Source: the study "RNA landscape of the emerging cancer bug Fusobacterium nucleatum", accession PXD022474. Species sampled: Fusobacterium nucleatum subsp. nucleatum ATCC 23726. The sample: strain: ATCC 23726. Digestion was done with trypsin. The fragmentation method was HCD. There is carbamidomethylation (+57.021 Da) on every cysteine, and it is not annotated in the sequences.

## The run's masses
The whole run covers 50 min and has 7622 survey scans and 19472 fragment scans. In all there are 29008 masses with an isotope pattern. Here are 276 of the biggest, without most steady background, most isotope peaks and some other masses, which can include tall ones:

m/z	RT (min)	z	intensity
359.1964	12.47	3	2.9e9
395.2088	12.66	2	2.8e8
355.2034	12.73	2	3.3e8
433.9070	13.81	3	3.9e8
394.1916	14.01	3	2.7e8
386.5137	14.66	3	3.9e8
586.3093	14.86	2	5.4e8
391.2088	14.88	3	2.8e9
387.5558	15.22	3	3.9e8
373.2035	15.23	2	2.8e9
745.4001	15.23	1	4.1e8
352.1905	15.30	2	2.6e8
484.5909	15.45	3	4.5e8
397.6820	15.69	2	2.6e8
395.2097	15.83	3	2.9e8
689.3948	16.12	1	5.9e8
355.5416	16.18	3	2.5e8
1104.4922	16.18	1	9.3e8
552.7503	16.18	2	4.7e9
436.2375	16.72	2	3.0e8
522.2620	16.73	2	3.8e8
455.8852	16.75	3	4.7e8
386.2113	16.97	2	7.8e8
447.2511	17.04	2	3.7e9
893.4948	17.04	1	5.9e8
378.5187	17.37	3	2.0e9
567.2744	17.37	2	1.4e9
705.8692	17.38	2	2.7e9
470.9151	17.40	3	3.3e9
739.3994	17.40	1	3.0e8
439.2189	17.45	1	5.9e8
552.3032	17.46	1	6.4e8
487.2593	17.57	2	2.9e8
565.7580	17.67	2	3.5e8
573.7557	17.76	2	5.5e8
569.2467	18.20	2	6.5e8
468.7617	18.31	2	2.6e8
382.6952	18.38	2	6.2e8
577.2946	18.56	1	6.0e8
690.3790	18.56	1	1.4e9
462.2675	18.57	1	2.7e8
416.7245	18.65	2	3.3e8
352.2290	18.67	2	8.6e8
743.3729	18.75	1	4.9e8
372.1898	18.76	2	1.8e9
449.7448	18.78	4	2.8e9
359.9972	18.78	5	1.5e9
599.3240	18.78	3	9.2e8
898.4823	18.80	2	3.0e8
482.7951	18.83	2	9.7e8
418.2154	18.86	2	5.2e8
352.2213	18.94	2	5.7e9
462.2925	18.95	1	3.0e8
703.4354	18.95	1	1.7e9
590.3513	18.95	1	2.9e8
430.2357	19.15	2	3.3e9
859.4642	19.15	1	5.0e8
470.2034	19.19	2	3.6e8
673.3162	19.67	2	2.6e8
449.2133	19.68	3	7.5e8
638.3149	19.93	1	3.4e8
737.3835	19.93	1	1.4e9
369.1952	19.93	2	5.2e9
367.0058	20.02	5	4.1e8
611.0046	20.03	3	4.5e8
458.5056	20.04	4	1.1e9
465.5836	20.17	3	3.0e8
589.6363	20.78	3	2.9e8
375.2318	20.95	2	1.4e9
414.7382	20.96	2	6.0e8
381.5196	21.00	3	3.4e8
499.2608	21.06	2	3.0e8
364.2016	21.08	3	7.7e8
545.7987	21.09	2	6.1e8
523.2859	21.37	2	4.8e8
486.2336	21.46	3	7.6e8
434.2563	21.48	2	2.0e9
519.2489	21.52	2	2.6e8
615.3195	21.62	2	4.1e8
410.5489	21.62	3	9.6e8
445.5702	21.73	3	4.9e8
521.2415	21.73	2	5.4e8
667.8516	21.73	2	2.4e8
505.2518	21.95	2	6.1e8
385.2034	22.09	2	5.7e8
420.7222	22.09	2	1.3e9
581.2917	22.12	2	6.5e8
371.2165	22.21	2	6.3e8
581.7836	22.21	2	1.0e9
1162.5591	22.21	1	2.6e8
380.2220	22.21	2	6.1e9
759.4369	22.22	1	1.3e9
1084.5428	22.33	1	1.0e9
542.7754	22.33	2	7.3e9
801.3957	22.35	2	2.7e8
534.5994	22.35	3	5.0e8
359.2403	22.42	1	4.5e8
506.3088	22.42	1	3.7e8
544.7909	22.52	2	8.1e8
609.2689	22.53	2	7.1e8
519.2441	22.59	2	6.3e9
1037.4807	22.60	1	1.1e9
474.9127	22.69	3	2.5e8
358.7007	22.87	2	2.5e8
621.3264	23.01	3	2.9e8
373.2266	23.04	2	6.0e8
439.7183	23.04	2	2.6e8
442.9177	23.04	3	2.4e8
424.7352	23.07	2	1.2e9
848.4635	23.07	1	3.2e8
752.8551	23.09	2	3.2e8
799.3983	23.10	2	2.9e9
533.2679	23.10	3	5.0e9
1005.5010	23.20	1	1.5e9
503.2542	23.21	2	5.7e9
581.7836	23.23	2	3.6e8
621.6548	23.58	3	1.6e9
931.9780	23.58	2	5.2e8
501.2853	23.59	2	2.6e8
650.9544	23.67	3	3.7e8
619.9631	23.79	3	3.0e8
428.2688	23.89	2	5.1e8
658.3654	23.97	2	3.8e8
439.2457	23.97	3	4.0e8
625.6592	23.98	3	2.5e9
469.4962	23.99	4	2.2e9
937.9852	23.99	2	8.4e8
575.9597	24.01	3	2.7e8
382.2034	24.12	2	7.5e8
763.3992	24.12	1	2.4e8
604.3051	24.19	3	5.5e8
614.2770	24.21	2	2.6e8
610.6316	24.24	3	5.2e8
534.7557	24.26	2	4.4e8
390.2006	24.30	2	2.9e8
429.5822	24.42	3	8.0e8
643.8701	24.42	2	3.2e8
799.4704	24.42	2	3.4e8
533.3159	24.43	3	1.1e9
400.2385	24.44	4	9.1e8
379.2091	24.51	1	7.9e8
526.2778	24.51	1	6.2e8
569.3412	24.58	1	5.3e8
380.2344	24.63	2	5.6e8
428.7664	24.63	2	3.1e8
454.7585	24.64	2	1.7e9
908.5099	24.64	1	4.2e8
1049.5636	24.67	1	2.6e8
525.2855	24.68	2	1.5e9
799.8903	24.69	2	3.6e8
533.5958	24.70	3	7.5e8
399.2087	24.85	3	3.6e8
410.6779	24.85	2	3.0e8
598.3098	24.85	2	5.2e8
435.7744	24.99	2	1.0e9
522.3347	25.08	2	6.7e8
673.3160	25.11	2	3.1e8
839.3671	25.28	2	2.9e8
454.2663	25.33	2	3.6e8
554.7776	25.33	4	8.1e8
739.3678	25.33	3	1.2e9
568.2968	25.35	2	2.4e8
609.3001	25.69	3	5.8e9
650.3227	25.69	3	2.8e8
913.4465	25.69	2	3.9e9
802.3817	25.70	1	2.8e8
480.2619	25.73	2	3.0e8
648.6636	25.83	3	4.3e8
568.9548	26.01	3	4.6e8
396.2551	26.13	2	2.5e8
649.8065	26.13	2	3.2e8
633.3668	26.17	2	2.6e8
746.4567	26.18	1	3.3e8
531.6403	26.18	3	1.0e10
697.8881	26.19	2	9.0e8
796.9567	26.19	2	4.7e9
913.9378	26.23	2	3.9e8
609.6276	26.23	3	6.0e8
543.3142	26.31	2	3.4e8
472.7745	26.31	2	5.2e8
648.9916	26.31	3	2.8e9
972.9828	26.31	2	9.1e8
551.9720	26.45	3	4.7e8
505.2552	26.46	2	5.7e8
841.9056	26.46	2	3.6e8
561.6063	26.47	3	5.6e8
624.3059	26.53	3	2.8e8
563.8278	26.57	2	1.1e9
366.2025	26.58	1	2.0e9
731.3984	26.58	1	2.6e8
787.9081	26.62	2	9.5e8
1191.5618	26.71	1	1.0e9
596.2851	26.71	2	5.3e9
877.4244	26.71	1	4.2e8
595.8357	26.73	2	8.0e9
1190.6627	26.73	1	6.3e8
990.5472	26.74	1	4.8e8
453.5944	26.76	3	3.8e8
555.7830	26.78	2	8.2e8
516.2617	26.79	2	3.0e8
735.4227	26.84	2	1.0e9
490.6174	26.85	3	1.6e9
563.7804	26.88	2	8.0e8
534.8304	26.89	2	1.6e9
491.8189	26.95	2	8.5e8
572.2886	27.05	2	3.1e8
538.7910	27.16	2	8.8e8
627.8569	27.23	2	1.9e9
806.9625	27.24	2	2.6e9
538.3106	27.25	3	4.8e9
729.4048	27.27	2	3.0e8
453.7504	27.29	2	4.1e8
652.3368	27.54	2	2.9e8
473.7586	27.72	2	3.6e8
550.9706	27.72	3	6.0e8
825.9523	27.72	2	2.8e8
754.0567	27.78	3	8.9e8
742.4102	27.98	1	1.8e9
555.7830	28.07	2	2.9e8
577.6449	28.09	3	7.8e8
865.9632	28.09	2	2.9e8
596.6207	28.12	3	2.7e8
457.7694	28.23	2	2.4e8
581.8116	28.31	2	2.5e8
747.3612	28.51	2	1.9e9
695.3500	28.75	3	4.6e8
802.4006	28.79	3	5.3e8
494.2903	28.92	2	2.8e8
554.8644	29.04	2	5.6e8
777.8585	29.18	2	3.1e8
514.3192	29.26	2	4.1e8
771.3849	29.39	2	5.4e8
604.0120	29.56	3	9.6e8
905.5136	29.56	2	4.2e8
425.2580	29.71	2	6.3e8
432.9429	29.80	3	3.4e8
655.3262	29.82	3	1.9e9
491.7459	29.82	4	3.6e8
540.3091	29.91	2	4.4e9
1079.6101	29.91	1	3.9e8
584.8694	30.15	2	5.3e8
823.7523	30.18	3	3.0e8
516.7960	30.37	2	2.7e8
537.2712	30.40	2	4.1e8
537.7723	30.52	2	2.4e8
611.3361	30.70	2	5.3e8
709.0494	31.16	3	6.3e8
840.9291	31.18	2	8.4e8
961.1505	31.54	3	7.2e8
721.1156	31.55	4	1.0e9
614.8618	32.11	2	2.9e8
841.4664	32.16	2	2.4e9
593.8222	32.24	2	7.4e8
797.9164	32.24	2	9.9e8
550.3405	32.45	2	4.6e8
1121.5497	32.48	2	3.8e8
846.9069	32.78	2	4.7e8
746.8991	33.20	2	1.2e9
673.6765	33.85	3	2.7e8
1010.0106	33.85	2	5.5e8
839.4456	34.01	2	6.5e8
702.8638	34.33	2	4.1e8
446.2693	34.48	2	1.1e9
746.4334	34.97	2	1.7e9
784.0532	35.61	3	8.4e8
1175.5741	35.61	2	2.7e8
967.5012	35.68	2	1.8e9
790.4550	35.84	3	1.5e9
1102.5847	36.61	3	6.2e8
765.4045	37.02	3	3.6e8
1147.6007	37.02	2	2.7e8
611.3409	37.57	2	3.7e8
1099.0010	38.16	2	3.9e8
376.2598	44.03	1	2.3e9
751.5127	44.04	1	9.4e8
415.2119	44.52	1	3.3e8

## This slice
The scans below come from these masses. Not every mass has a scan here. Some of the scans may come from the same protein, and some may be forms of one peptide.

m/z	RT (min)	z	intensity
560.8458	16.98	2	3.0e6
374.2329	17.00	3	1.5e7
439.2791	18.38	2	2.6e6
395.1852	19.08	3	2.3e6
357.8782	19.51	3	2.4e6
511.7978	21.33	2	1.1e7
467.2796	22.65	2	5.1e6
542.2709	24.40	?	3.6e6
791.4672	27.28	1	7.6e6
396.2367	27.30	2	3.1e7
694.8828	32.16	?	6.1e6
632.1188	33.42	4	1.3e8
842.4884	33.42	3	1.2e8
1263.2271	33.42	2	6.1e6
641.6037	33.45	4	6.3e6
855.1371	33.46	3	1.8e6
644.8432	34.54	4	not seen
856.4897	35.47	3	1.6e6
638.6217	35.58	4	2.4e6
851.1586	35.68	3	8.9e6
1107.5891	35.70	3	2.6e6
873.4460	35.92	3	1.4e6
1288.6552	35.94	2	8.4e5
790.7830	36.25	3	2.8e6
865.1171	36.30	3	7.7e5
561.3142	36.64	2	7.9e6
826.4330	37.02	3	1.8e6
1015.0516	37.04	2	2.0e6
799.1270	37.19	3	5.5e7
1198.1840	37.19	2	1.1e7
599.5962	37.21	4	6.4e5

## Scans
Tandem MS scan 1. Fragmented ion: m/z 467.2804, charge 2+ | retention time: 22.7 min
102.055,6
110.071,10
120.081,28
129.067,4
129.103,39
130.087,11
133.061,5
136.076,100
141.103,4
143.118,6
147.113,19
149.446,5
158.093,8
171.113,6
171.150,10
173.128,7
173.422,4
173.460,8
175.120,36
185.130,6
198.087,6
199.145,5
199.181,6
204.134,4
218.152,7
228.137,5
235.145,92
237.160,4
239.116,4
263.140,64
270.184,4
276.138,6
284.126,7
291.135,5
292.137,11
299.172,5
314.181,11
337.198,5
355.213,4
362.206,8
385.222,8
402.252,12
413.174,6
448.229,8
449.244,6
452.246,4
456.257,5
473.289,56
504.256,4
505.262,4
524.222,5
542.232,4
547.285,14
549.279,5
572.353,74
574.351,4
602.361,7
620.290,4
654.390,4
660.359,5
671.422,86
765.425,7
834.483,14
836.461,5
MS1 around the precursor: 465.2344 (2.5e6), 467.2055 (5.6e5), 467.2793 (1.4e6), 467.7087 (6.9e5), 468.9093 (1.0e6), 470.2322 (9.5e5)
Matched peaks: y1 175.120; y3 402.252; y4 473.289; y5 572.353; y6 671.422; y7 834.483; b2 263.140; b3 362.206; y1-NH3 158.093; y2-NH3 314.181; y3-NH3 385.222; y4-NH3 456.257; y6-NH3 654.390; a2 235.145; VA-CO internal 143.118; VA internal 171.113; VV-CO internal 171.150; VV internal 199.145; AK[+27.9949] internal 228.137; VVA internal 270.184; AAK[+27.9949] internal 299.172; Y immonium 136.076
Suggested sequence: VYVVAAK[+27.9949]R
Match confidence: 0.90
Competing matches: none
From: Acetyl-CoA C-acetyltransferase (atoB, D5RE94)

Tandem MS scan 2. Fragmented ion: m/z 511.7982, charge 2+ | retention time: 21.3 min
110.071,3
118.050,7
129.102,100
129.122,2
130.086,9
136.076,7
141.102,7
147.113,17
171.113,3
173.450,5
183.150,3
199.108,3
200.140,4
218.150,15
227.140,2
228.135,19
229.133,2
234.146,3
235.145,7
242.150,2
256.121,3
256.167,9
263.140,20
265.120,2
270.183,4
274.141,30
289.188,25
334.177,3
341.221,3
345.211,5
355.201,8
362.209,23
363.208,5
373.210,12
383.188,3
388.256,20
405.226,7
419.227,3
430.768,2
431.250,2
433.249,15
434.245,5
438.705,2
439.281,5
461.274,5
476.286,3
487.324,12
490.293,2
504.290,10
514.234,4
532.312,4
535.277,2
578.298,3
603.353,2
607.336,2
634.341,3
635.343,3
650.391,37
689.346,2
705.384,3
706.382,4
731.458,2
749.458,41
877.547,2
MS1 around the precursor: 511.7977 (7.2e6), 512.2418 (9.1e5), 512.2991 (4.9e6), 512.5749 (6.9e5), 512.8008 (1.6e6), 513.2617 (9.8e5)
Matched peaks: no assignments
Suggested sequence: no peptide assigned

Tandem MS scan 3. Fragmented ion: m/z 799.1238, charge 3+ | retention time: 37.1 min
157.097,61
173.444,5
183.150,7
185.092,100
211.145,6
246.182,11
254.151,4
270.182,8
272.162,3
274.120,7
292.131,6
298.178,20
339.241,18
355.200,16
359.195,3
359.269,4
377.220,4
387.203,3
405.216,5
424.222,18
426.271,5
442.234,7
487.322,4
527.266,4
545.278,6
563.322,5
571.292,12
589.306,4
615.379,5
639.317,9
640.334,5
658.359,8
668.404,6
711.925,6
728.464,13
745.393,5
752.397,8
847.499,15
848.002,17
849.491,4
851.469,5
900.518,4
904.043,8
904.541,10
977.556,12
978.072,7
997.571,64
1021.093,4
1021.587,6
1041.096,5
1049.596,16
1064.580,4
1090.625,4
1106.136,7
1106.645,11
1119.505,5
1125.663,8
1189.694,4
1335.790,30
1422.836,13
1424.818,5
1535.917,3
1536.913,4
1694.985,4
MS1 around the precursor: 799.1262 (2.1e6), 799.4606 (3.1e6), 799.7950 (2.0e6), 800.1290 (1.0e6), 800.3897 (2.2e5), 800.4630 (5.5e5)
Matched peaks: y2 246.182; y3 359.269; y4 487.322; y6 615.379; y7 728.464; y9 900.518; y10 997.571; y11 1125.663; y13 1335.790; y13²⁺ 668.404; y14 1422.836; y14²⁺ 711.925; y15 1535.917; y17²⁺ 847.499; y18²⁺ 904.043; y20²⁺ 1021.093; y21²⁺ 1049.596; y22²⁺ 1106.136; b2 185.092; b3 298.178; b4 355.200; b5 442.234; b6 589.306; y21-NH3²⁺ 1041.096; b5-H2O 424.222; b6-H2O 571.292; a2 157.097; a3 270.182; PL-CO internal 183.150; PL internal 211.145; LGT-H2O internal 254.151; LGT internal 272.162; GSF-H2O internal 274.120; GSF internal 292.131; PLK internal 339.241; GTLS internal 359.195; IGSF internal 405.216; SPLK internal 426.271; y17²⁺ 13C 848.002; y18²⁺ 13C 904.541; y20²⁺ 13C 1021.587; y22²⁺ 13C 1106.645; y15 13C 1536.913
Suggested sequence: [+26.0157]-SAIGSFLGTLSPLKPGDLGAQIVK
Match confidence: 0.90
Competing matches: none
From: Acetyl-CoA C-acetyltransferase (atoB, D5RE94)

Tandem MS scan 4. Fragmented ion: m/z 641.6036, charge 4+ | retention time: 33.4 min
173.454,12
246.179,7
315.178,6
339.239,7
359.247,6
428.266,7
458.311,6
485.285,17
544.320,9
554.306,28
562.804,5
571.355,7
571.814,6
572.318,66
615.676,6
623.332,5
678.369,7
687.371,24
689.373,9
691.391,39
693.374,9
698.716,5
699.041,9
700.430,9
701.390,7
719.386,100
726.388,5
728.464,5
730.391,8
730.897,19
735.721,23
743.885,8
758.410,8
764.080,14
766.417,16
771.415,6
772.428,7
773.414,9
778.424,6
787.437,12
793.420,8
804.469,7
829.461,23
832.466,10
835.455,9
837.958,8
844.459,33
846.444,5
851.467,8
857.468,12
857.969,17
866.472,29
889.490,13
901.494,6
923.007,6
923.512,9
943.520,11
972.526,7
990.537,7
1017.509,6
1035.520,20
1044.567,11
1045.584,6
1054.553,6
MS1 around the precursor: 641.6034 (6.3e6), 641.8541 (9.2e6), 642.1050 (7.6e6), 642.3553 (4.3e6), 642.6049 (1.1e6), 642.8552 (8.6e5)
Matched peaks: y2 246.179; y7 728.464; y10 1035.520; y13²⁺ 687.371; y14²⁺ 730.897; y15²⁺ 787.437; y16²⁺ 837.958; y17²⁺ 866.472; y18²⁺ 923.007; y18³⁺ 615.676; b3 315.178; b4 428.266; b5 485.285; b6 572.318; b7 719.386; b8 832.466; b9 889.490; b10 990.537; b22³⁺ 735.721; b23³⁺ 773.414; y10-H2O 1017.509; y13-H2O²⁺ 678.369; y15-H2O²⁺ 778.424; y16-NH3²⁺ 829.461; y17-H2O²⁺ 857.468; y17-NH3²⁺ 857.969; b6-H2O 554.306; b10-H2O 972.526; b16-H2O²⁺ 804.469; a6 544.320; a7 691.391; PLK internal 339.239; y18²⁺ 13C 923.512
Suggested sequence: RSAIGSFLGTLSPLKPGDLGAQIVK + a calcium ion in place of two protons (+37.947 Da) (site open)
Match confidence: 0.90
Competing matches: none
From: Acetyl-CoA C-acetyltransferase (atoB, D5RE94)

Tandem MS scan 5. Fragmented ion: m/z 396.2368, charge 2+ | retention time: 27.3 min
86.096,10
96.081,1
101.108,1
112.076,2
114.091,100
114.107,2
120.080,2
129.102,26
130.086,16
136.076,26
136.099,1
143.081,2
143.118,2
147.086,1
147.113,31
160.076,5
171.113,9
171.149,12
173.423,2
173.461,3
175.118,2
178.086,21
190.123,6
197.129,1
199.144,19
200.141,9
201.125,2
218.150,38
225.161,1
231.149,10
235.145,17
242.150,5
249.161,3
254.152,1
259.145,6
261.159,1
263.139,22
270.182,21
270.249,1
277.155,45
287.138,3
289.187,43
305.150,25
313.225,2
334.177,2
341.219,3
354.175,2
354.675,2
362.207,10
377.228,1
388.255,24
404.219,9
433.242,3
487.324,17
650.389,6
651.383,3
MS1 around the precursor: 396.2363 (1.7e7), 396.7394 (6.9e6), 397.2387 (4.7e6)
Matched peaks: y1 147.113; y2 218.150; y3 289.187; y4 388.255; y5 487.324; y6 650.389; b2 305.150; b3 404.219; y1-H2O 129.102; y1-NH3 130.086; y2-H2O 200.141; y2-NH3 201.125; b2-H2O 287.138; a1 114.091; a2 277.155; AA internal 143.081; VA-CO internal 143.118; VA internal 171.113; VV-CO internal 171.149; VV internal 199.144; YV-CO internal 235.145; VAA internal 242.150; YV internal 263.139; VVA internal 270.182; VVAA internal 341.219; YVV internal 362.207; YVVA internal 433.242; K immonium 101.108; Y immonium 136.076
Suggested sequence: [+42.0106]-VYVVAAK
Match confidence: 0.90
Competing matches: none
From: Acetyl-CoA C-acetyltransferase (atoB, D5RE94)

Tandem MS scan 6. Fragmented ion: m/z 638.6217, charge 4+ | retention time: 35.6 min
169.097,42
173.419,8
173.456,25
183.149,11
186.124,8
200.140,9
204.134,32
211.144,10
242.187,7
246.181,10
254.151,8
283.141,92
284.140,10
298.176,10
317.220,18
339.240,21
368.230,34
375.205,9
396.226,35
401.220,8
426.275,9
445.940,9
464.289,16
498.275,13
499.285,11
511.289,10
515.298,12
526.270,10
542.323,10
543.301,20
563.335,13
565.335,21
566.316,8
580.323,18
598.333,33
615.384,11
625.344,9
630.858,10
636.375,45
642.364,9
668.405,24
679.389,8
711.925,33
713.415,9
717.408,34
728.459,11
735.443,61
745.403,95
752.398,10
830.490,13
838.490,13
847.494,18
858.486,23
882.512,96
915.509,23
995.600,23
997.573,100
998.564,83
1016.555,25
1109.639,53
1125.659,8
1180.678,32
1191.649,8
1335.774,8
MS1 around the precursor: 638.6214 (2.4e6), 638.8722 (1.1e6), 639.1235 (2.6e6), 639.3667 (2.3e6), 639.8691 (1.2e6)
Matched peaks: no assignments
Suggested sequence: unidentified

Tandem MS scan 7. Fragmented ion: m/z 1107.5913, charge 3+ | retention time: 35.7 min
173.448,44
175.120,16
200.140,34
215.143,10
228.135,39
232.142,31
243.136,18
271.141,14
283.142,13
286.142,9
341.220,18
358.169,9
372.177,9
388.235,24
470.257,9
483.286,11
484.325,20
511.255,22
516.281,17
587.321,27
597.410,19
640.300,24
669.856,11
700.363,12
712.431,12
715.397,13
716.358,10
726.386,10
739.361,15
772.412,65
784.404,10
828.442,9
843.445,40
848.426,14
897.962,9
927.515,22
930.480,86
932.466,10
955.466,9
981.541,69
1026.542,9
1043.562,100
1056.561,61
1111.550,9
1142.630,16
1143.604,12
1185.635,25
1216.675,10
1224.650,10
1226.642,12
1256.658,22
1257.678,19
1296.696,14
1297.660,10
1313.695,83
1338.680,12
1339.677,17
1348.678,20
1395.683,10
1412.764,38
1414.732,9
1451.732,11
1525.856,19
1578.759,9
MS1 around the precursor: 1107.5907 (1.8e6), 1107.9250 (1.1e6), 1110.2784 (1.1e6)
Matched peaks: y1 175.120; y2 232.142; y4 388.235; y5 516.281; y6 587.321; y7 715.397; y8 772.412; y9 843.445; y10 930.480; y11 1043.562; y12 1142.630; y13 1256.658; y14 1313.695; y15 1412.764; y16 1525.856; b2 228.135; b3 341.220; b4 470.257; b6 700.363; b7 828.442; b8 927.515; b12 1339.677; b14²⁺ 784.404; y11-NH3 1026.542; a2 200.140; LE internal 243.136; VGN internal 271.141; LEE internal 372.177
Suggested sequence: NILEETKVNP[+15.9949]ANIDEVIVGNVLSAGQAQGVGR
Match confidence: 0.70
Competing matches: none
From: a variant or close relative of Acetyl-CoA C-acetyltransferase (atoB, D5RE94), if the peptide is right

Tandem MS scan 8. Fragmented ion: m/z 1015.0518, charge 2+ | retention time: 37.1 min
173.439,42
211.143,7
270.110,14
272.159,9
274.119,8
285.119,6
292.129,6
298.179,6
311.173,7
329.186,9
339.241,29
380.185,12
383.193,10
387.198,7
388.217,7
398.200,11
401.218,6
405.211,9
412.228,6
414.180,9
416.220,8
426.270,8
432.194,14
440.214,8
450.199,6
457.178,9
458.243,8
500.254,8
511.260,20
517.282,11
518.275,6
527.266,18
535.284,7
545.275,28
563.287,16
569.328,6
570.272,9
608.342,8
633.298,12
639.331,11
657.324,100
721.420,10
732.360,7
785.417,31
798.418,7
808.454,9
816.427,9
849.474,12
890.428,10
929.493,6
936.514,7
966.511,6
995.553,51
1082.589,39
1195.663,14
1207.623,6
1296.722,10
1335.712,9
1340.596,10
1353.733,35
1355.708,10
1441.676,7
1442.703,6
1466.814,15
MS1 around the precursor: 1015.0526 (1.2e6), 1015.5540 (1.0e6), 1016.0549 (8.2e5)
Matched peaks: y4 388.217; y7 657.324; y8 785.417; y10 995.553; y11 1082.589; y12 1195.663; y13 1296.722; y14 1353.733; y15 1466.814; b3 272.159; b4 329.186; b5 416.220; b6 563.287; y14-H2O 1335.712; b4-H2O 311.173; b5-H2O 398.200; b6-H2O 545.275; b9-H2O 816.427; b10-H2O 929.493; PL internal 211.143; PGD internal 270.110; GSF-H2O internal 274.119; GSF internal 292.129; LSP internal 298.179; PLK internal 339.241; PGDL internal 383.193; IGSF internal 405.211; SPLK internal 426.270; PGDLG internal 440.214; PLKPGD internal 608.342
Suggested sequence: SAIGSFLGTLSPLKPGDLGAQ
Match confidence: 0.99
Competing matches: none
From: Acetyl-CoA C-acetyltransferase (atoB, D5RE94)

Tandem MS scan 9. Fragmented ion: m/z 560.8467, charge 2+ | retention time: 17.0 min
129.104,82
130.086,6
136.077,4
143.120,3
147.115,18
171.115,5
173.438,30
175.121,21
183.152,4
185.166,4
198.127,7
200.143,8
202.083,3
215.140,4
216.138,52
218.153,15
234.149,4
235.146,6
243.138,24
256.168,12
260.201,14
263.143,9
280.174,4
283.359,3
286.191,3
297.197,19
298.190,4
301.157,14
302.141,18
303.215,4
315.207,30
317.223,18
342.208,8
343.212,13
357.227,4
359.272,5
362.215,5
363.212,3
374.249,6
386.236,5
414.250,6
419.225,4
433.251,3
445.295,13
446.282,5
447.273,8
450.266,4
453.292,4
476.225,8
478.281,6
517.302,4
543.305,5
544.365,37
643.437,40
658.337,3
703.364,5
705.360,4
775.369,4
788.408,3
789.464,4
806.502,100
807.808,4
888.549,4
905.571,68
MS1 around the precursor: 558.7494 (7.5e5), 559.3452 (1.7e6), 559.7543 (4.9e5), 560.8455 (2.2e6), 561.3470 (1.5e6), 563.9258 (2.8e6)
Matched peaks: y1 175.121; y2 303.215; y4 445.295; y5 544.365; y6 643.437; y7 806.502; y8 905.571; y8²⁺ 453.292; b2 216.138; b3 315.207; y2-NH3 286.191; y3-NH3 357.227; y8-NH3 888.549; b2-H2O 198.127; b3-H2O 297.197; VA-CO internal 143.120; VA internal 171.115; AK internal 200.143; VY-CO internal 235.146; VY internal 263.143; VYV internal 362.215; YVVA internal 433.251; Y immonium 136.077
Suggested sequence: SKVYVVAAKR
Match confidence: 0.99
Competing matches: none
From: Acetyl-CoA C-acetyltransferase (atoB, D5RE94)

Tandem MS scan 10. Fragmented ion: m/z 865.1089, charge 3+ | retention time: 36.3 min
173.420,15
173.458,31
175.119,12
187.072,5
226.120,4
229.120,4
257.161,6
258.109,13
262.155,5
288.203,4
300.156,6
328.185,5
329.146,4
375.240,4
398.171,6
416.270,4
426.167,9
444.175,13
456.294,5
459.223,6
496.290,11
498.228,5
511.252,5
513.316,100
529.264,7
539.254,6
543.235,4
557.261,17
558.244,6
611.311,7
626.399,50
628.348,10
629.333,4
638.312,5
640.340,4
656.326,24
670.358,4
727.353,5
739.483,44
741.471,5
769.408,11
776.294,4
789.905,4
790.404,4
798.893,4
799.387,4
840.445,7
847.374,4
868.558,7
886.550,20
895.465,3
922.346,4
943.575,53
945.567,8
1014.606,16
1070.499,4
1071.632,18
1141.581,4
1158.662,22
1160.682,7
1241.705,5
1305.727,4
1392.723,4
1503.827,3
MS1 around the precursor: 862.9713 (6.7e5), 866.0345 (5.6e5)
Matched peaks: y1 175.119; y2 288.203; b3 258.109; b4 329.146; b5 444.175; b6 557.261; b7 656.326; b8 769.408; b9 840.445; b5-H2O 426.167; b6-H2O 539.254; b7-H2O 638.312; a6 529.264
Suggested sequence: AGEADLVIAGGTESMSGAGFILPGTIR as its M+3 isotope
Match confidence: 0.90
Competing matches: none
From: a variant or close relative of Acetyl-CoA C-acetyltransferase (atoB, D5RE94)

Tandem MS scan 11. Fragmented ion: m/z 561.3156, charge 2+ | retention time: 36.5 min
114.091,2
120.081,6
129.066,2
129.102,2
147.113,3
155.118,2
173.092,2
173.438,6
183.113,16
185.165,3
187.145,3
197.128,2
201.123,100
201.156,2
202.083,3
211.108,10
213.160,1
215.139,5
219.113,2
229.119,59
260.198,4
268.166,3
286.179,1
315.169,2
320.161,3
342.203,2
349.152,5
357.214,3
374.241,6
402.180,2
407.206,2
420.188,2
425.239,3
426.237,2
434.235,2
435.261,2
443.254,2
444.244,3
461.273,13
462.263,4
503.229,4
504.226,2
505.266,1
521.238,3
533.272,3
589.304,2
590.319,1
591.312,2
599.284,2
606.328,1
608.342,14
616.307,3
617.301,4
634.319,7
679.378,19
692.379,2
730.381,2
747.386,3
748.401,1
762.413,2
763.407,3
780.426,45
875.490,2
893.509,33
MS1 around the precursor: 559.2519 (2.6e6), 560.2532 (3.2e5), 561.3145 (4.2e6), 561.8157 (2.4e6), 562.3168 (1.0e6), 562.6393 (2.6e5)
Matched peaks: y1 147.113; y2 260.198; y3 374.241; y4 461.273; y5 608.342; y6 679.378; y7 780.426; y8 893.509; b2 229.119; b3 342.203; b4 443.254; y1-H2O 129.102; y3-NH3 357.214; y4-NH3 444.244; y5-NH3 591.312; y7-H2O 762.413; y7-NH3 763.407; b2-H2O 211.108; b4-H2O 425.239; b7-H2O 730.381; a2 201.123; TA internal 173.092; IT-CO internal 187.145; IT-H2O internal 197.128; SN internal 202.083; IT internal 215.139; AF internal 219.113; ITA-H2O internal 268.166; ITA internal 286.179; SNI internal 315.169; TAF internal 320.161; FSN internal 349.152; AFSN internal 420.188; F immonium 120.081
Suggested sequence: [+27.9949]-SIITAFSNIK
Match confidence: 0.65
Competing matches: S[+27.9949]IITAFSNIK, probability 0.20
From: a variant or close relative of Acetyl-CoA C-acetyltransferase (atoB, D5RE94)

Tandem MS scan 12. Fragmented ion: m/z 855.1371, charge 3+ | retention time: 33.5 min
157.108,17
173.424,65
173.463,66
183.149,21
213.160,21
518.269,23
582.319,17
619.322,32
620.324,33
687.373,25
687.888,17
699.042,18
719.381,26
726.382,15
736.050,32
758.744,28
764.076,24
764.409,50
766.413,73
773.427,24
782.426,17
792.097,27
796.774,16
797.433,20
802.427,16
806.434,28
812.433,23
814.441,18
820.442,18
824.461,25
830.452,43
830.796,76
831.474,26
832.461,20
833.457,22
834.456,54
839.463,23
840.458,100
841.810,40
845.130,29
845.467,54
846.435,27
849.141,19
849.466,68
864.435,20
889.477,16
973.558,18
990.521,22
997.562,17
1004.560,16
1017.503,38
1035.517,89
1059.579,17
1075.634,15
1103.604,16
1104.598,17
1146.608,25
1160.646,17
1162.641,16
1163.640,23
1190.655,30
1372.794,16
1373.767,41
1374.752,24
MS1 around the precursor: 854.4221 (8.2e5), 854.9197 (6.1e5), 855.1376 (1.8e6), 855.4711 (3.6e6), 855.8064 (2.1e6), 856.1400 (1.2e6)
Matched peaks: y10 1035.517; y10²⁺ 518.269; y11²⁺ 582.319; y13 1373.767; y13²⁺ 687.373; y23²⁺ 1160.646; b7 719.381; b8 832.461; b9 889.477; b10 990.521; b11 1103.604; b12 1190.655; y10-H2O 1017.503; y21-H2O²⁺ 1059.579; b17-NH3²⁺ 833.457; precursor-H2O³⁺ 849.141; precursor-NH3³⁺ 849.466; b11 13C 1104.598
Suggested sequence: RSAIGSFLGTLSPLKPGDLGAQIVK with a calcium ion in place of two protons (+37.947 Da) (unlocalised)
Match confidence: 0.40
Competing matches: none
From: Acetyl-CoA C-acetyltransferase (atoB, D5RE94), if the peptide is right

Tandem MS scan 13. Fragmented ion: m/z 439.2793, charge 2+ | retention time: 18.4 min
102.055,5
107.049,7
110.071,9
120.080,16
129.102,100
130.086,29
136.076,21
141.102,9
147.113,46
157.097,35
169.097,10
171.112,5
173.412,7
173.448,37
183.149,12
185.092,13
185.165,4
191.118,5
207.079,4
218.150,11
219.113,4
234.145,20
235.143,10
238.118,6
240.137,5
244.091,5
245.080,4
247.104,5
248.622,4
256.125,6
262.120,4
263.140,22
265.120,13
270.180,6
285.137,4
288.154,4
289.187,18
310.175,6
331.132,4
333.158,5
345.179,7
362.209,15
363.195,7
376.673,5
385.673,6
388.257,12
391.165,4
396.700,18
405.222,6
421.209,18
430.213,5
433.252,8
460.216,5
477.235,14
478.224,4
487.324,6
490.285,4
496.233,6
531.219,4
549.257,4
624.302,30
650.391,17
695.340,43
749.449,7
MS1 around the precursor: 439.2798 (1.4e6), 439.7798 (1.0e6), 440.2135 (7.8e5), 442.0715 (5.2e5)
Compared with scan 5, the neutral mass is about 86.08 Da heavier. Shared peaks include scan 5's y1, y2, y3, y4, y5 and y6.
Matched peaks: y1 147.113; y2 218.150; y3 289.187; y4 388.257; y5 487.324; y6 650.391; y7 749.449; y1-H2O 129.102; y1-NH3 130.086; VVA internal 270.180; VYV internal 362.209; Y immonium 136.076
Suggested sequence: KVYVVAAK
Match confidence: 0.99
Competing matches: none
From: Acetyl-CoA C-acetyltransferase (atoB, D5RE94)

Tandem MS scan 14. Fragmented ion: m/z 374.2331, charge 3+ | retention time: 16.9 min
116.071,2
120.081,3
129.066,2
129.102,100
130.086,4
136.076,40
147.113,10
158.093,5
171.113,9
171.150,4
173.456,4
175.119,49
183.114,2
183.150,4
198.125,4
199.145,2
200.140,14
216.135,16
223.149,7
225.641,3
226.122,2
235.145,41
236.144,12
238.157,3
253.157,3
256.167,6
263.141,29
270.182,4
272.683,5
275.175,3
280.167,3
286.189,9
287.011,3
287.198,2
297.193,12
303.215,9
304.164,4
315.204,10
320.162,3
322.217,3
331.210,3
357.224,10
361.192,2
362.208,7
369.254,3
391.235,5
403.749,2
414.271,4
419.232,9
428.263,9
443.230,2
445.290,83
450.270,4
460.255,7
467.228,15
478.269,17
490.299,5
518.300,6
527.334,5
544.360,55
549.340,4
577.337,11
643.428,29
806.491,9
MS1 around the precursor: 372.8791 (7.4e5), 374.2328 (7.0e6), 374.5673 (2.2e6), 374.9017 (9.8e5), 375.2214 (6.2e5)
The same neutral mass as scan 9, in a different charge state and at about the same time. Recurring here: scan 9's b2, b3, y1, y2, y4, y5, y6 and y7.
Matched peaks: y1 175.119; y2 303.215; y4 445.290; y4²⁺ 223.149; y5 544.360; y5²⁺ 272.683; y6 643.428; y6²⁺ 322.217; y7 806.491; y7²⁺ 403.749; b2 216.135; b3 315.204; b4 478.269; b5 577.337; y1-NH3 158.093; y2-NH3 286.189; y3-NH3 357.224; y4-NH3 428.263; y5-NH3 527.334; b2-H2O 198.125; b3-H2O 297.193; b4-H2O 460.255; b5-H2O²⁺ 280.167; a4 450.270; a5 549.340; VA internal 171.113; VV-CO internal 171.150; VV internal 199.145; AK internal 200.140; VY-CO internal 235.145; VY internal 263.141; VVA internal 270.182; VYV internal 362.208; KVY internal 391.235; Y immonium 136.076
Suggested sequence: SKVYVVAAKR
Match confidence: 0.99
Competing matches: none
From: Acetyl-CoA C-acetyltransferase (atoB, D5RE94)

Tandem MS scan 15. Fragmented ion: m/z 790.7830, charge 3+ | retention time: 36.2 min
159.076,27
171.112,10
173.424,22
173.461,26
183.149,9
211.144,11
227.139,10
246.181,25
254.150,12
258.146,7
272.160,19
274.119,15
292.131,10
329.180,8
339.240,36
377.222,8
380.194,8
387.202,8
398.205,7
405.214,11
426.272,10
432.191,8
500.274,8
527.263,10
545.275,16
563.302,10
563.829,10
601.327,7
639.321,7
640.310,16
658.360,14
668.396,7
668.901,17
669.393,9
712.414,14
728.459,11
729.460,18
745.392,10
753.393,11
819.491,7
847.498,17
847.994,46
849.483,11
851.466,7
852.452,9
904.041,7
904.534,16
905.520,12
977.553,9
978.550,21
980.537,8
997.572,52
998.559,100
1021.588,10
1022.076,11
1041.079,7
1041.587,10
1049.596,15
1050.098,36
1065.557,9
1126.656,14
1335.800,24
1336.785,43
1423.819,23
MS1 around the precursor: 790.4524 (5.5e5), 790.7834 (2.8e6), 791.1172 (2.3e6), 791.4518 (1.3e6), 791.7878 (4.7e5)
Compared with scan 8, this peptide measures about 341.24 Da heavier. The peaks in common include that scan's b3 and b4. Moved by the same mass: scan 8's y4 to 729.460 (y7 here), y7 to 998.559 (y10 here), y8 to 1126.656 (y11 here), y10 to 1336.785 (y13 here), y11 to 1423.819 (y14 here).
Matched peaks: y2 246.181; y7 729.460; y10 998.559; y11 1126.656; y11²⁺ 563.829; y13 1336.785; y13²⁺ 668.901; y14 1423.819; y14²⁺ 712.414; y16²⁺ 819.491; y17²⁺ 847.994; y18²⁺ 904.534; y20²⁺ 1021.588; y21²⁺ 1050.098; b2 159.076; b3 272.160; b4 329.180; y10-H2O 980.537; y21-H2O²⁺ 1041.079; y21-NH3²⁺ 1041.587; b3-H2O 254.150; b5-H2O 398.205; b6-H2O 545.275; b7-H2O 658.360; IG internal 171.112; PL-CO internal 183.149; PL internal 211.144; IGS internal 258.146; GSF-H2O internal 274.119; GSF internal 292.131; PLK internal 339.240; IGSF internal 405.214; SPLK internal 426.272
Suggested sequence: SAIGSFLGTLSPLKPGDLGAQ[+0.9840]IVK
Match confidence: 0.90
Competing matches: none
From: Acetyl-CoA C-acetyltransferase (atoB, D5RE94)

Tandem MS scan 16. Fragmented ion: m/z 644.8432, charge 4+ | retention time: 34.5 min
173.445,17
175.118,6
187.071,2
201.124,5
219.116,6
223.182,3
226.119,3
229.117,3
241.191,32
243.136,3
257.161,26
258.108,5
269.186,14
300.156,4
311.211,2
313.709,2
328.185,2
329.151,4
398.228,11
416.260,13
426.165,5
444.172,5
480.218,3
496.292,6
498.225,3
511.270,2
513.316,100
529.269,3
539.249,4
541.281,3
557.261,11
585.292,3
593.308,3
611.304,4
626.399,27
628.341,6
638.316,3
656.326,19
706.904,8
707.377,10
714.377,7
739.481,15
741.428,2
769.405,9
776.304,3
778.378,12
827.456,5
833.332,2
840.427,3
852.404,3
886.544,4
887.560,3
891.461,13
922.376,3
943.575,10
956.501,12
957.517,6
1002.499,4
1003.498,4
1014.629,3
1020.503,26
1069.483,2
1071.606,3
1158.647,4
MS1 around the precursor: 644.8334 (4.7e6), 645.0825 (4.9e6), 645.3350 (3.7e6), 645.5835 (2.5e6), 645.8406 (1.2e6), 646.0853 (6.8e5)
Matched peaks: y1 175.118; y4 416.260; y5 513.316; y5²⁺ 257.161; y6 626.399; y7 739.481; y8 886.544; y9 943.575; y10 1014.629; y12 1158.647; y17²⁺ 840.427; b3 258.108; b4 329.151; b5 444.172; b6 557.261; b7 656.326; b8 769.405; y5-NH3 496.292; b5-H2O 426.165; b6-H2O 539.249; b7-H2O 638.316; GE internal 187.071; N[+0.9840]L-CO internal 201.124; PGA internal 226.119; N[+0.9840]L internal 229.117; AN[+0.9840]L internal 300.156; N[+0.9840]LV internal 328.185
Suggested sequence: AGEAN[+0.9840]LVIAGGTESM[+15.9949]SGAGFILPGAIR
Match confidence: 0.90
Competing matches: none
From: a variant or close relative of Acetyl-CoA C-acetyltransferase (atoB, D5RE94)

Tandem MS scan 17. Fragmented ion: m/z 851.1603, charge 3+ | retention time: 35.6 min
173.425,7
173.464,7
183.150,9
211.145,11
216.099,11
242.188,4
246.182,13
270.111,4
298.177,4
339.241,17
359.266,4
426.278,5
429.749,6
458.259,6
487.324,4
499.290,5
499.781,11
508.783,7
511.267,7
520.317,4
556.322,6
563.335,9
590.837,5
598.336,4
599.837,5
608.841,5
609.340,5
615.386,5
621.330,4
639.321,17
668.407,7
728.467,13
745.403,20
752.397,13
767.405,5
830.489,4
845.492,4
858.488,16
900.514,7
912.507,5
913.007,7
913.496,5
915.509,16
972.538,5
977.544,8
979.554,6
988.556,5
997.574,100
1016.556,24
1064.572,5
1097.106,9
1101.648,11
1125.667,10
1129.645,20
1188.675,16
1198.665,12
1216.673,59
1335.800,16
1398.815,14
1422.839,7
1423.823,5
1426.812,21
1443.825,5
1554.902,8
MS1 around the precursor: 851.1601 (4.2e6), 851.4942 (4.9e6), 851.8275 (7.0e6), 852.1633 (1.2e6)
Matched peaks: y2 246.182; y3 359.266; y4 487.324; y6 615.386; y7 728.467; y9 900.514; y10 997.574; y10²⁺ 499.290; y11 1125.667; y11²⁺ 563.335; y13 1335.800; y13²⁺ 668.407; y14 1422.839; b6 598.336; b7 745.403; b8 858.488; b8²⁺ 429.749; b9 915.509; b9²⁺ 458.259; b10 1016.556; b10²⁺ 508.783; b11 1129.645; b12 1216.673; b12²⁺ 608.841; b14 1426.812; b15 1554.902; b18²⁺ 912.507; b22²⁺ 1097.106; y10-H2O 979.554; b10-H2O²⁺ 499.781; b11-H2O²⁺ 556.322; b12-H2O 1198.665; b12-H2O²⁺ 599.837; b20-H2O²⁺ 988.556; a8 830.489; a11 1101.648; a12 1188.675; a14 1398.815; precursor-NH3³⁺ 845.492; PL-CO internal 183.150; PL internal 211.145; LK internal 242.188; PGD internal 270.111; LSP internal 298.177; PLK internal 339.241; b12²⁺ 13C 609.340; b18²⁺ 13C 913.007
Suggested sequence: [+26.0157]-RSAIGSFLGTLSPLKPGDLGAQIVK
Match confidence: 0.30
Competing matches: none
From: Acetyl-CoA C-acetyltransferase (atoB, D5RE94), if the peptide is right

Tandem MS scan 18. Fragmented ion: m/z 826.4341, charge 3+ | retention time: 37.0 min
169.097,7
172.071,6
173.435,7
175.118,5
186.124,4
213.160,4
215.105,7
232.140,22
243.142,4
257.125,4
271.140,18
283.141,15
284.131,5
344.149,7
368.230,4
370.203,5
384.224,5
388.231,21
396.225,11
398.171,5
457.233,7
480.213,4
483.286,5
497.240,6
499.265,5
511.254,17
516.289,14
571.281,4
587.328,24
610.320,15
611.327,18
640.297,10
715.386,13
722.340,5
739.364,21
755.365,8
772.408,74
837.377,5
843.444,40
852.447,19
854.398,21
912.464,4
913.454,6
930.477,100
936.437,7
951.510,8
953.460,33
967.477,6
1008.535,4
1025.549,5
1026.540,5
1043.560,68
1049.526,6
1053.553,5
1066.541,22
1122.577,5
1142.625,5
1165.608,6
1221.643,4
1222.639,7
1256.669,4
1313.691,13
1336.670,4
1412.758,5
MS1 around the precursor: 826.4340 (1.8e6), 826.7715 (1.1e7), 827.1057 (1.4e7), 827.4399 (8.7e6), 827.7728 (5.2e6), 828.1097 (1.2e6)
Matched peaks: y1 175.118; y2 232.140; y4 388.231; y5 516.289; y6 587.328; y7 715.386; y8 772.408; y9 843.444; y10 930.477; y11 1043.560; y12 1142.625; y13 1256.669; y14 1313.691; y15 1412.758; b12 1221.643; y5-NH3 499.265; y10-H2O 912.464; y10-NH3 913.454; y10-NH3²⁺ 457.233; y11-H2O 1025.549; y11-NH3 1026.540; a2 186.124; PA internal 169.097; GN internal 172.071; VI internal 213.160; AGQ internal 257.125; VGN internal 271.140; NPA internal 283.141; IVGN internal 384.224; PANI internal 396.225; PANID internal 511.254; PANIDE internal 640.297
Suggested sequence: VNPANIDEVIVGNVLSAGQAQGVGR
Match confidence: 0.90
Competing matches: none
From: a variant or close relative of Acetyl-CoA C-acetyltransferase (atoB, D5RE94)

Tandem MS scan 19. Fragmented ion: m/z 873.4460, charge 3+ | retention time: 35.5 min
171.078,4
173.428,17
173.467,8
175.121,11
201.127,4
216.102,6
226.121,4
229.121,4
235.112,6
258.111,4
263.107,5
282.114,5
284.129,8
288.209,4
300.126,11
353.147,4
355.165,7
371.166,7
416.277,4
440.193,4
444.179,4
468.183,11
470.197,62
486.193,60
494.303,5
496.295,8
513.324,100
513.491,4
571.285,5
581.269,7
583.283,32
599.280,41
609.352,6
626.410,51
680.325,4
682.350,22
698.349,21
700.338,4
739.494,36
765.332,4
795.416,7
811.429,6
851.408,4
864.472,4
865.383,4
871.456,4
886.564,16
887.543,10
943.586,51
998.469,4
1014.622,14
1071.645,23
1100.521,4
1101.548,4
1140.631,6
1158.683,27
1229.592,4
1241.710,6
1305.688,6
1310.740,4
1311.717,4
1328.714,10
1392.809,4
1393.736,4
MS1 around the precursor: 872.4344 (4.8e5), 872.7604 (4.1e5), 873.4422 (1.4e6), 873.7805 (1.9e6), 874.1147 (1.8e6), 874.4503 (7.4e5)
Compared with scan 16, the neutral mass is about 41.97 Da heavier. Recurring here: that scan's y1, y5, y6, y7, y8, y9 and y10.
Matched peaks: y1 175.121; y2 288.209; y5 513.324; y6 626.410; y7 739.494; y8 886.564; y9 943.586; y10 1014.622; y11 1071.645; y12 1158.683; y13 1305.688; b5 486.193; b6 599.280; b7 698.349; b8 811.429; y5-NH3 496.295; y13-CH4SO 1241.710; b5-H2O 468.183; b6-H2O 581.269; b9-H2O 864.472; GGT internal 216.102; PGA internal 226.121; GEA internal 258.111
Suggested sequence: [+43.0058]-AGEANLVIAGGTESM[+15.9949]SGAGFILPGAIR
Match confidence: 0.55
Competing matches: none
From: a variant or close relative of Acetyl-CoA C-acetyltransferase (atoB, D5RE94), if the peptide is right

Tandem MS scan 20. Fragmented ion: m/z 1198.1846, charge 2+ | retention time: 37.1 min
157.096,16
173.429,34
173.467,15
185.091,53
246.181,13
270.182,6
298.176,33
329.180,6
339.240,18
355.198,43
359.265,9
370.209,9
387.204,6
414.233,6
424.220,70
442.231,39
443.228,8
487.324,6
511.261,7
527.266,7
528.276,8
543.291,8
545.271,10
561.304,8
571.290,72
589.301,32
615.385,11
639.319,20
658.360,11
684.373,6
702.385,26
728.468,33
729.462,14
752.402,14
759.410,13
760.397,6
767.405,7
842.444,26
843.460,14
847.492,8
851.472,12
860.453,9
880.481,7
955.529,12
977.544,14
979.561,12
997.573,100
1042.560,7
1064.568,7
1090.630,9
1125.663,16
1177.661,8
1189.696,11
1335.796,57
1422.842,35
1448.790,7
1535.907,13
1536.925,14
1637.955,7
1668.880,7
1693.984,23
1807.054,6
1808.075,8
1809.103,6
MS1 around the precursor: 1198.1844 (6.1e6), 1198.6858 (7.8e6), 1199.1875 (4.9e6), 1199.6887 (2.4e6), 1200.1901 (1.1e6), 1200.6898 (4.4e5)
Same neutral mass as scan 3, in a different charge state and at about the same time. Shared peaks include that scan's y6, y7, y10, y11, y13, y14, y15 and y17²⁺.
Matched peaks: y2 246.181; y3 359.265; y4 487.324; y6 615.385; y7 728.468; y10 997.573; y11 1125.663; y13 1335.796; y14 1422.842; y15 1535.907; y17 1693.984; y17²⁺ 847.492; y18 1807.054; b2 185.091; b3 298.176; b4 355.198; b5 442.231; b6 589.301; b7 702.385; b8 759.410; b9 860.453; y10-H2O 979.561; b5-H2O 424.220; b6-H2O 571.290; b7-H2O 684.373; b9-H2O 842.444; b10-H2O 955.529; b11-H2O 1042.560; a2 157.096; a3 270.182; a5 414.233; a6 561.304; AIGS internal 329.180; PLK internal 339.240; LGAQ internal 370.209
Suggested sequence: [+26.0157]-SAIGSFLGTLSPLKPGDLGAQIVK
Match confidence: 0.90
Competing matches: none
From: Acetyl-CoA C-acetyltransferase (atoB, D5RE94)

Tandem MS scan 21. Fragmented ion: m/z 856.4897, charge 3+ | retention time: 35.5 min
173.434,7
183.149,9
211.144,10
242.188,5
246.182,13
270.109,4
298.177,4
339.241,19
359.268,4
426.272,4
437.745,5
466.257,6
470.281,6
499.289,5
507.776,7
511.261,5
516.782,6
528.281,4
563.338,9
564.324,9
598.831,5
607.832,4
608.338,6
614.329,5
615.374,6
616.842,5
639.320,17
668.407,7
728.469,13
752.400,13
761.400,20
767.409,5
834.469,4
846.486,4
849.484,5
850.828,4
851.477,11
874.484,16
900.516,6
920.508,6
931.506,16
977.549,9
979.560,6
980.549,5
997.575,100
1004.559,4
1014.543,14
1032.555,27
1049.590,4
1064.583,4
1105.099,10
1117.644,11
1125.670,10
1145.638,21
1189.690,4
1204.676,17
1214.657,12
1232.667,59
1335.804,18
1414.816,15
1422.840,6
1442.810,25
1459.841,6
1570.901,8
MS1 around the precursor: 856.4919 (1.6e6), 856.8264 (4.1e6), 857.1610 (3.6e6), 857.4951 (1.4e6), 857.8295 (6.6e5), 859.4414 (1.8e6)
Matched peaks: y2 246.182; y3 359.268; y7 728.469; y9 900.516; y10 997.575; y10²⁺ 499.289; y11 1125.670; y11²⁺ 563.338; y13 1335.804; y13²⁺ 668.407; y14 1422.840; b4 470.281; b6 614.329; b7 761.400; b8 874.484; b8²⁺ 437.745; b9 931.506; b9²⁺ 466.257; b10 1032.555; b10²⁺ 516.782; b11 1145.638; b12 1232.667; b12²⁺ 616.842; b14 1442.810; b15 1570.901; b18²⁺ 920.508; b22²⁺ 1105.099; y10-H2O 979.560; y10-NH3 980.549; b10-H2O 1014.543; b10-H2O²⁺ 507.776; b11-H2O²⁺ 564.324; b12-H2O 1214.657; b12-H2O²⁺ 607.832; a8 846.486; a10 1004.559; a11 1117.644; a12 1204.676; a14 1414.816; precursor-NH3³⁺ 850.828; PL-CO internal 183.149; PL internal 211.144; LK internal 242.188; PGD internal 270.109; LSP internal 298.177; PLK internal 339.241; SPLK internal 426.272; b12-H2O²⁺ 13C 608.338
Suggested sequence: [+42.0106]-RSAIGSFLGTLSPLKPGDLGAQIVK
Match confidence: 0.35
Competing matches: none
From: Acetyl-CoA C-acetyltransferase (atoB, D5RE94), if the peptide is right

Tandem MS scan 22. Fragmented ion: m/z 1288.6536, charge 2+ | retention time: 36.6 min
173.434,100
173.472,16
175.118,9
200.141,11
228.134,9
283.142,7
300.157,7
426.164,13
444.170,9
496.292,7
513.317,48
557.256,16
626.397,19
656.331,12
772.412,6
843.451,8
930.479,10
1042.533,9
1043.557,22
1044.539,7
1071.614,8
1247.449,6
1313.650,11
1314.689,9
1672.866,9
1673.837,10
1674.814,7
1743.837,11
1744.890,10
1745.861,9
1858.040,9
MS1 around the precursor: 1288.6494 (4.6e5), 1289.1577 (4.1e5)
Matched peaks: y1 175.118; y5 513.317; y6 626.397; y11 1071.614; b5 444.170; b6 557.256; b7 656.331; y5-NH3 496.292; y18-CH4SO 1672.866; b5-H2O 426.164; ADL internal 300.157
Suggested sequence: AGEADLVIAGGTESM[+15.9949]SGAGFILPGAIR
Match confidence: 0.80
Competing matches: AGEAN[+0.9840]LVIAGGTESM[+15.9949]SGAGFILPGAIR, probability 0.10
From: Acetyl-CoA C-acetyltransferase (atoB, D5RE94), if the peptide is right

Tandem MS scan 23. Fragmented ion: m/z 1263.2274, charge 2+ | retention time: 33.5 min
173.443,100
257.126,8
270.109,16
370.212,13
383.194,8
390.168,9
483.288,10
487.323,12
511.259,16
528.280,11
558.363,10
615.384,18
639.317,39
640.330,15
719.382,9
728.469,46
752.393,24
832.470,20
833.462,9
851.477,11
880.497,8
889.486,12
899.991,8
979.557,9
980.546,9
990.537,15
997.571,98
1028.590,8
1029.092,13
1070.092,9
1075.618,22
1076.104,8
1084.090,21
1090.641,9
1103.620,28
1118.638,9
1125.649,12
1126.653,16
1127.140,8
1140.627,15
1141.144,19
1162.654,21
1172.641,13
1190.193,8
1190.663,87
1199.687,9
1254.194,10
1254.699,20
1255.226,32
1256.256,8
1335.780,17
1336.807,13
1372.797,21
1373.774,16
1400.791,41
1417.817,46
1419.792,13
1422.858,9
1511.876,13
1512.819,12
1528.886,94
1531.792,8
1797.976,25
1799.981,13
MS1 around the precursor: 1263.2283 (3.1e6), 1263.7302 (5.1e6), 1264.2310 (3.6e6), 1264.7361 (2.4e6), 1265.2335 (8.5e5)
Relative to scan 4, this peptide measures about 37.95 Da lighter. The peaks in common include that scan's b7, b8, b9, b10 and y7. Shifted by that mass: that scan's y10 to 997.571.
Matched peaks: y4 487.323; y5 558.363; y6 615.384; y7 728.469; y10 997.571; y11 1125.649; y13 1335.780; b7 719.382; b8 832.470; b9 889.486; b10 990.537; b11 1103.620; b12 1190.663; b14 1400.791; b15 1528.886; b18 1797.976; b22²⁺ 1084.090; b23²⁺ 1140.627; b24²⁺ 1190.193; y10-H2O 979.557; y10-NH3 980.546; b12-H2O 1172.641; b15-NH3 1511.876; b17-NH3²⁺ 833.462; a12 1162.654; a14 1372.797; precursor-NH3²⁺ 1254.699; GAQ internal 257.126; PGD internal 270.109; PGDL internal 383.194; y11 13C 1126.653
Suggested sequence: RSAIGSFLGTLSPLKPGDLGAQIVK
Match confidence: 0.99
Competing matches: none
From: Acetyl-CoA C-acetyltransferase (atoB, D5RE94)

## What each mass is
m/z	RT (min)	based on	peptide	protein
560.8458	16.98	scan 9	SKVYVVAAKR	atoB
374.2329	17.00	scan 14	SKVYVVAAKR	atoB
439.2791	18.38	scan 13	KVYVVAAK	atoB
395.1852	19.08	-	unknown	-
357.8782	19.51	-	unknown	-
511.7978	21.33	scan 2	unknown	-
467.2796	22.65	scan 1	VYVVAAK[+27.9949]R	atoB
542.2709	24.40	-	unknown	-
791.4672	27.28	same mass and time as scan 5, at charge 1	[+42.0106]-VYVVAAK	atoB
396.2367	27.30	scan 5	[+42.0106]-VYVVAAK	atoB
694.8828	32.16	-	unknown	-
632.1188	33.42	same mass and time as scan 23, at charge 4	RSAIGSFLGTLSPLKPGDLGAQIVK	atoB
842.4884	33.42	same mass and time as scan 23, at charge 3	RSAIGSFLGTLSPLKPGDLGAQIVK	atoB
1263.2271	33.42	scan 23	RSAIGSFLGTLSPLKPGDLGAQIVK	atoB
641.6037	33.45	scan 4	RSAIGSFLGTLSPLKPGDLGAQIVK + a calcium ion in place of two protons (+37.947 Da) (site open)	atoB
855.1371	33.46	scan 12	RSAIGSFLGTLSPLKPGDLGAQIVK and a calcium ion in place of two protons (+37.947 Da), position not fixed by the fragments (only a guess)	atoB, if the peptide is right
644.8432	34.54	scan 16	AGEAN[+0.9840]LVIAGGTESM[+15.9949]SGAGFILPGAIR	a variant or close relative of atoB
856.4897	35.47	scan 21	[+42.0106]-RSAIGSFLGTLSPLKPGDLGAQIVK (only a guess)	atoB, if the peptide is right
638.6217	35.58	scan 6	unknown	-
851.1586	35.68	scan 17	[+26.0157]-RSAIGSFLGTLSPLKPGDLGAQIVK (only a guess)	atoB, if the peptide is right
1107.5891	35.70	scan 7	NILEETKVNP[+15.9949]ANIDEVIVGNVLSAGQAQGVGR (uncertain)	a variant or close relative of atoB, if the peptide is right
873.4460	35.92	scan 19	[+43.0058]-AGEANLVIAGGTESM[+15.9949]SGAGFILPGAIR (uncertain)	a variant or close relative of atoB, if the peptide is right
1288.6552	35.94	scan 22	AGEADLVIAGGTESM[+15.9949]SGAGFILPGAIR (uncertain)	atoB, if the peptide is right
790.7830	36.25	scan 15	SAIGSFLGTLSPLKPGDLGAQ[+0.9840]IVK	atoB
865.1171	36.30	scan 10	AGEADLVIAGGTESMSGAGFILPGTIR as its M+3 isotope	a variant or close relative of atoB
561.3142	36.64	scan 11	[+27.9949]-SIITAFSNIK (site uncertain)	a variant or close relative of atoB
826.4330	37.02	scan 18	VNPANIDEVIVGNVLSAGQAQGVGR	a variant or close relative of atoB
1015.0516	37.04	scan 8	SAIGSFLGTLSPLKPGDLGAQ	atoB
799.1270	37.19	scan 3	[+26.0157]-SAIGSFLGTLSPLKPGDLGAQIVK	atoB
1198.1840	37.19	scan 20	[+26.0157]-SAIGSFLGTLSPLKPGDLGAQIVK	atoB
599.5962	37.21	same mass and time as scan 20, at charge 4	[+26.0157]-SAIGSFLGTLSPLKPGDLGAQIVK	atoB

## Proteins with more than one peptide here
- Scans 1, 3, 4, 5, 8, 9, 10, 11, 13, 14, 15, 16, 18, 20 and 23: 11 peptides of Acetyl-CoA C-acetyltransferase (atoB, D5RE94) or of its close relatives. Scans 7, 12, 17, 19, 21 and 22 may belong here too.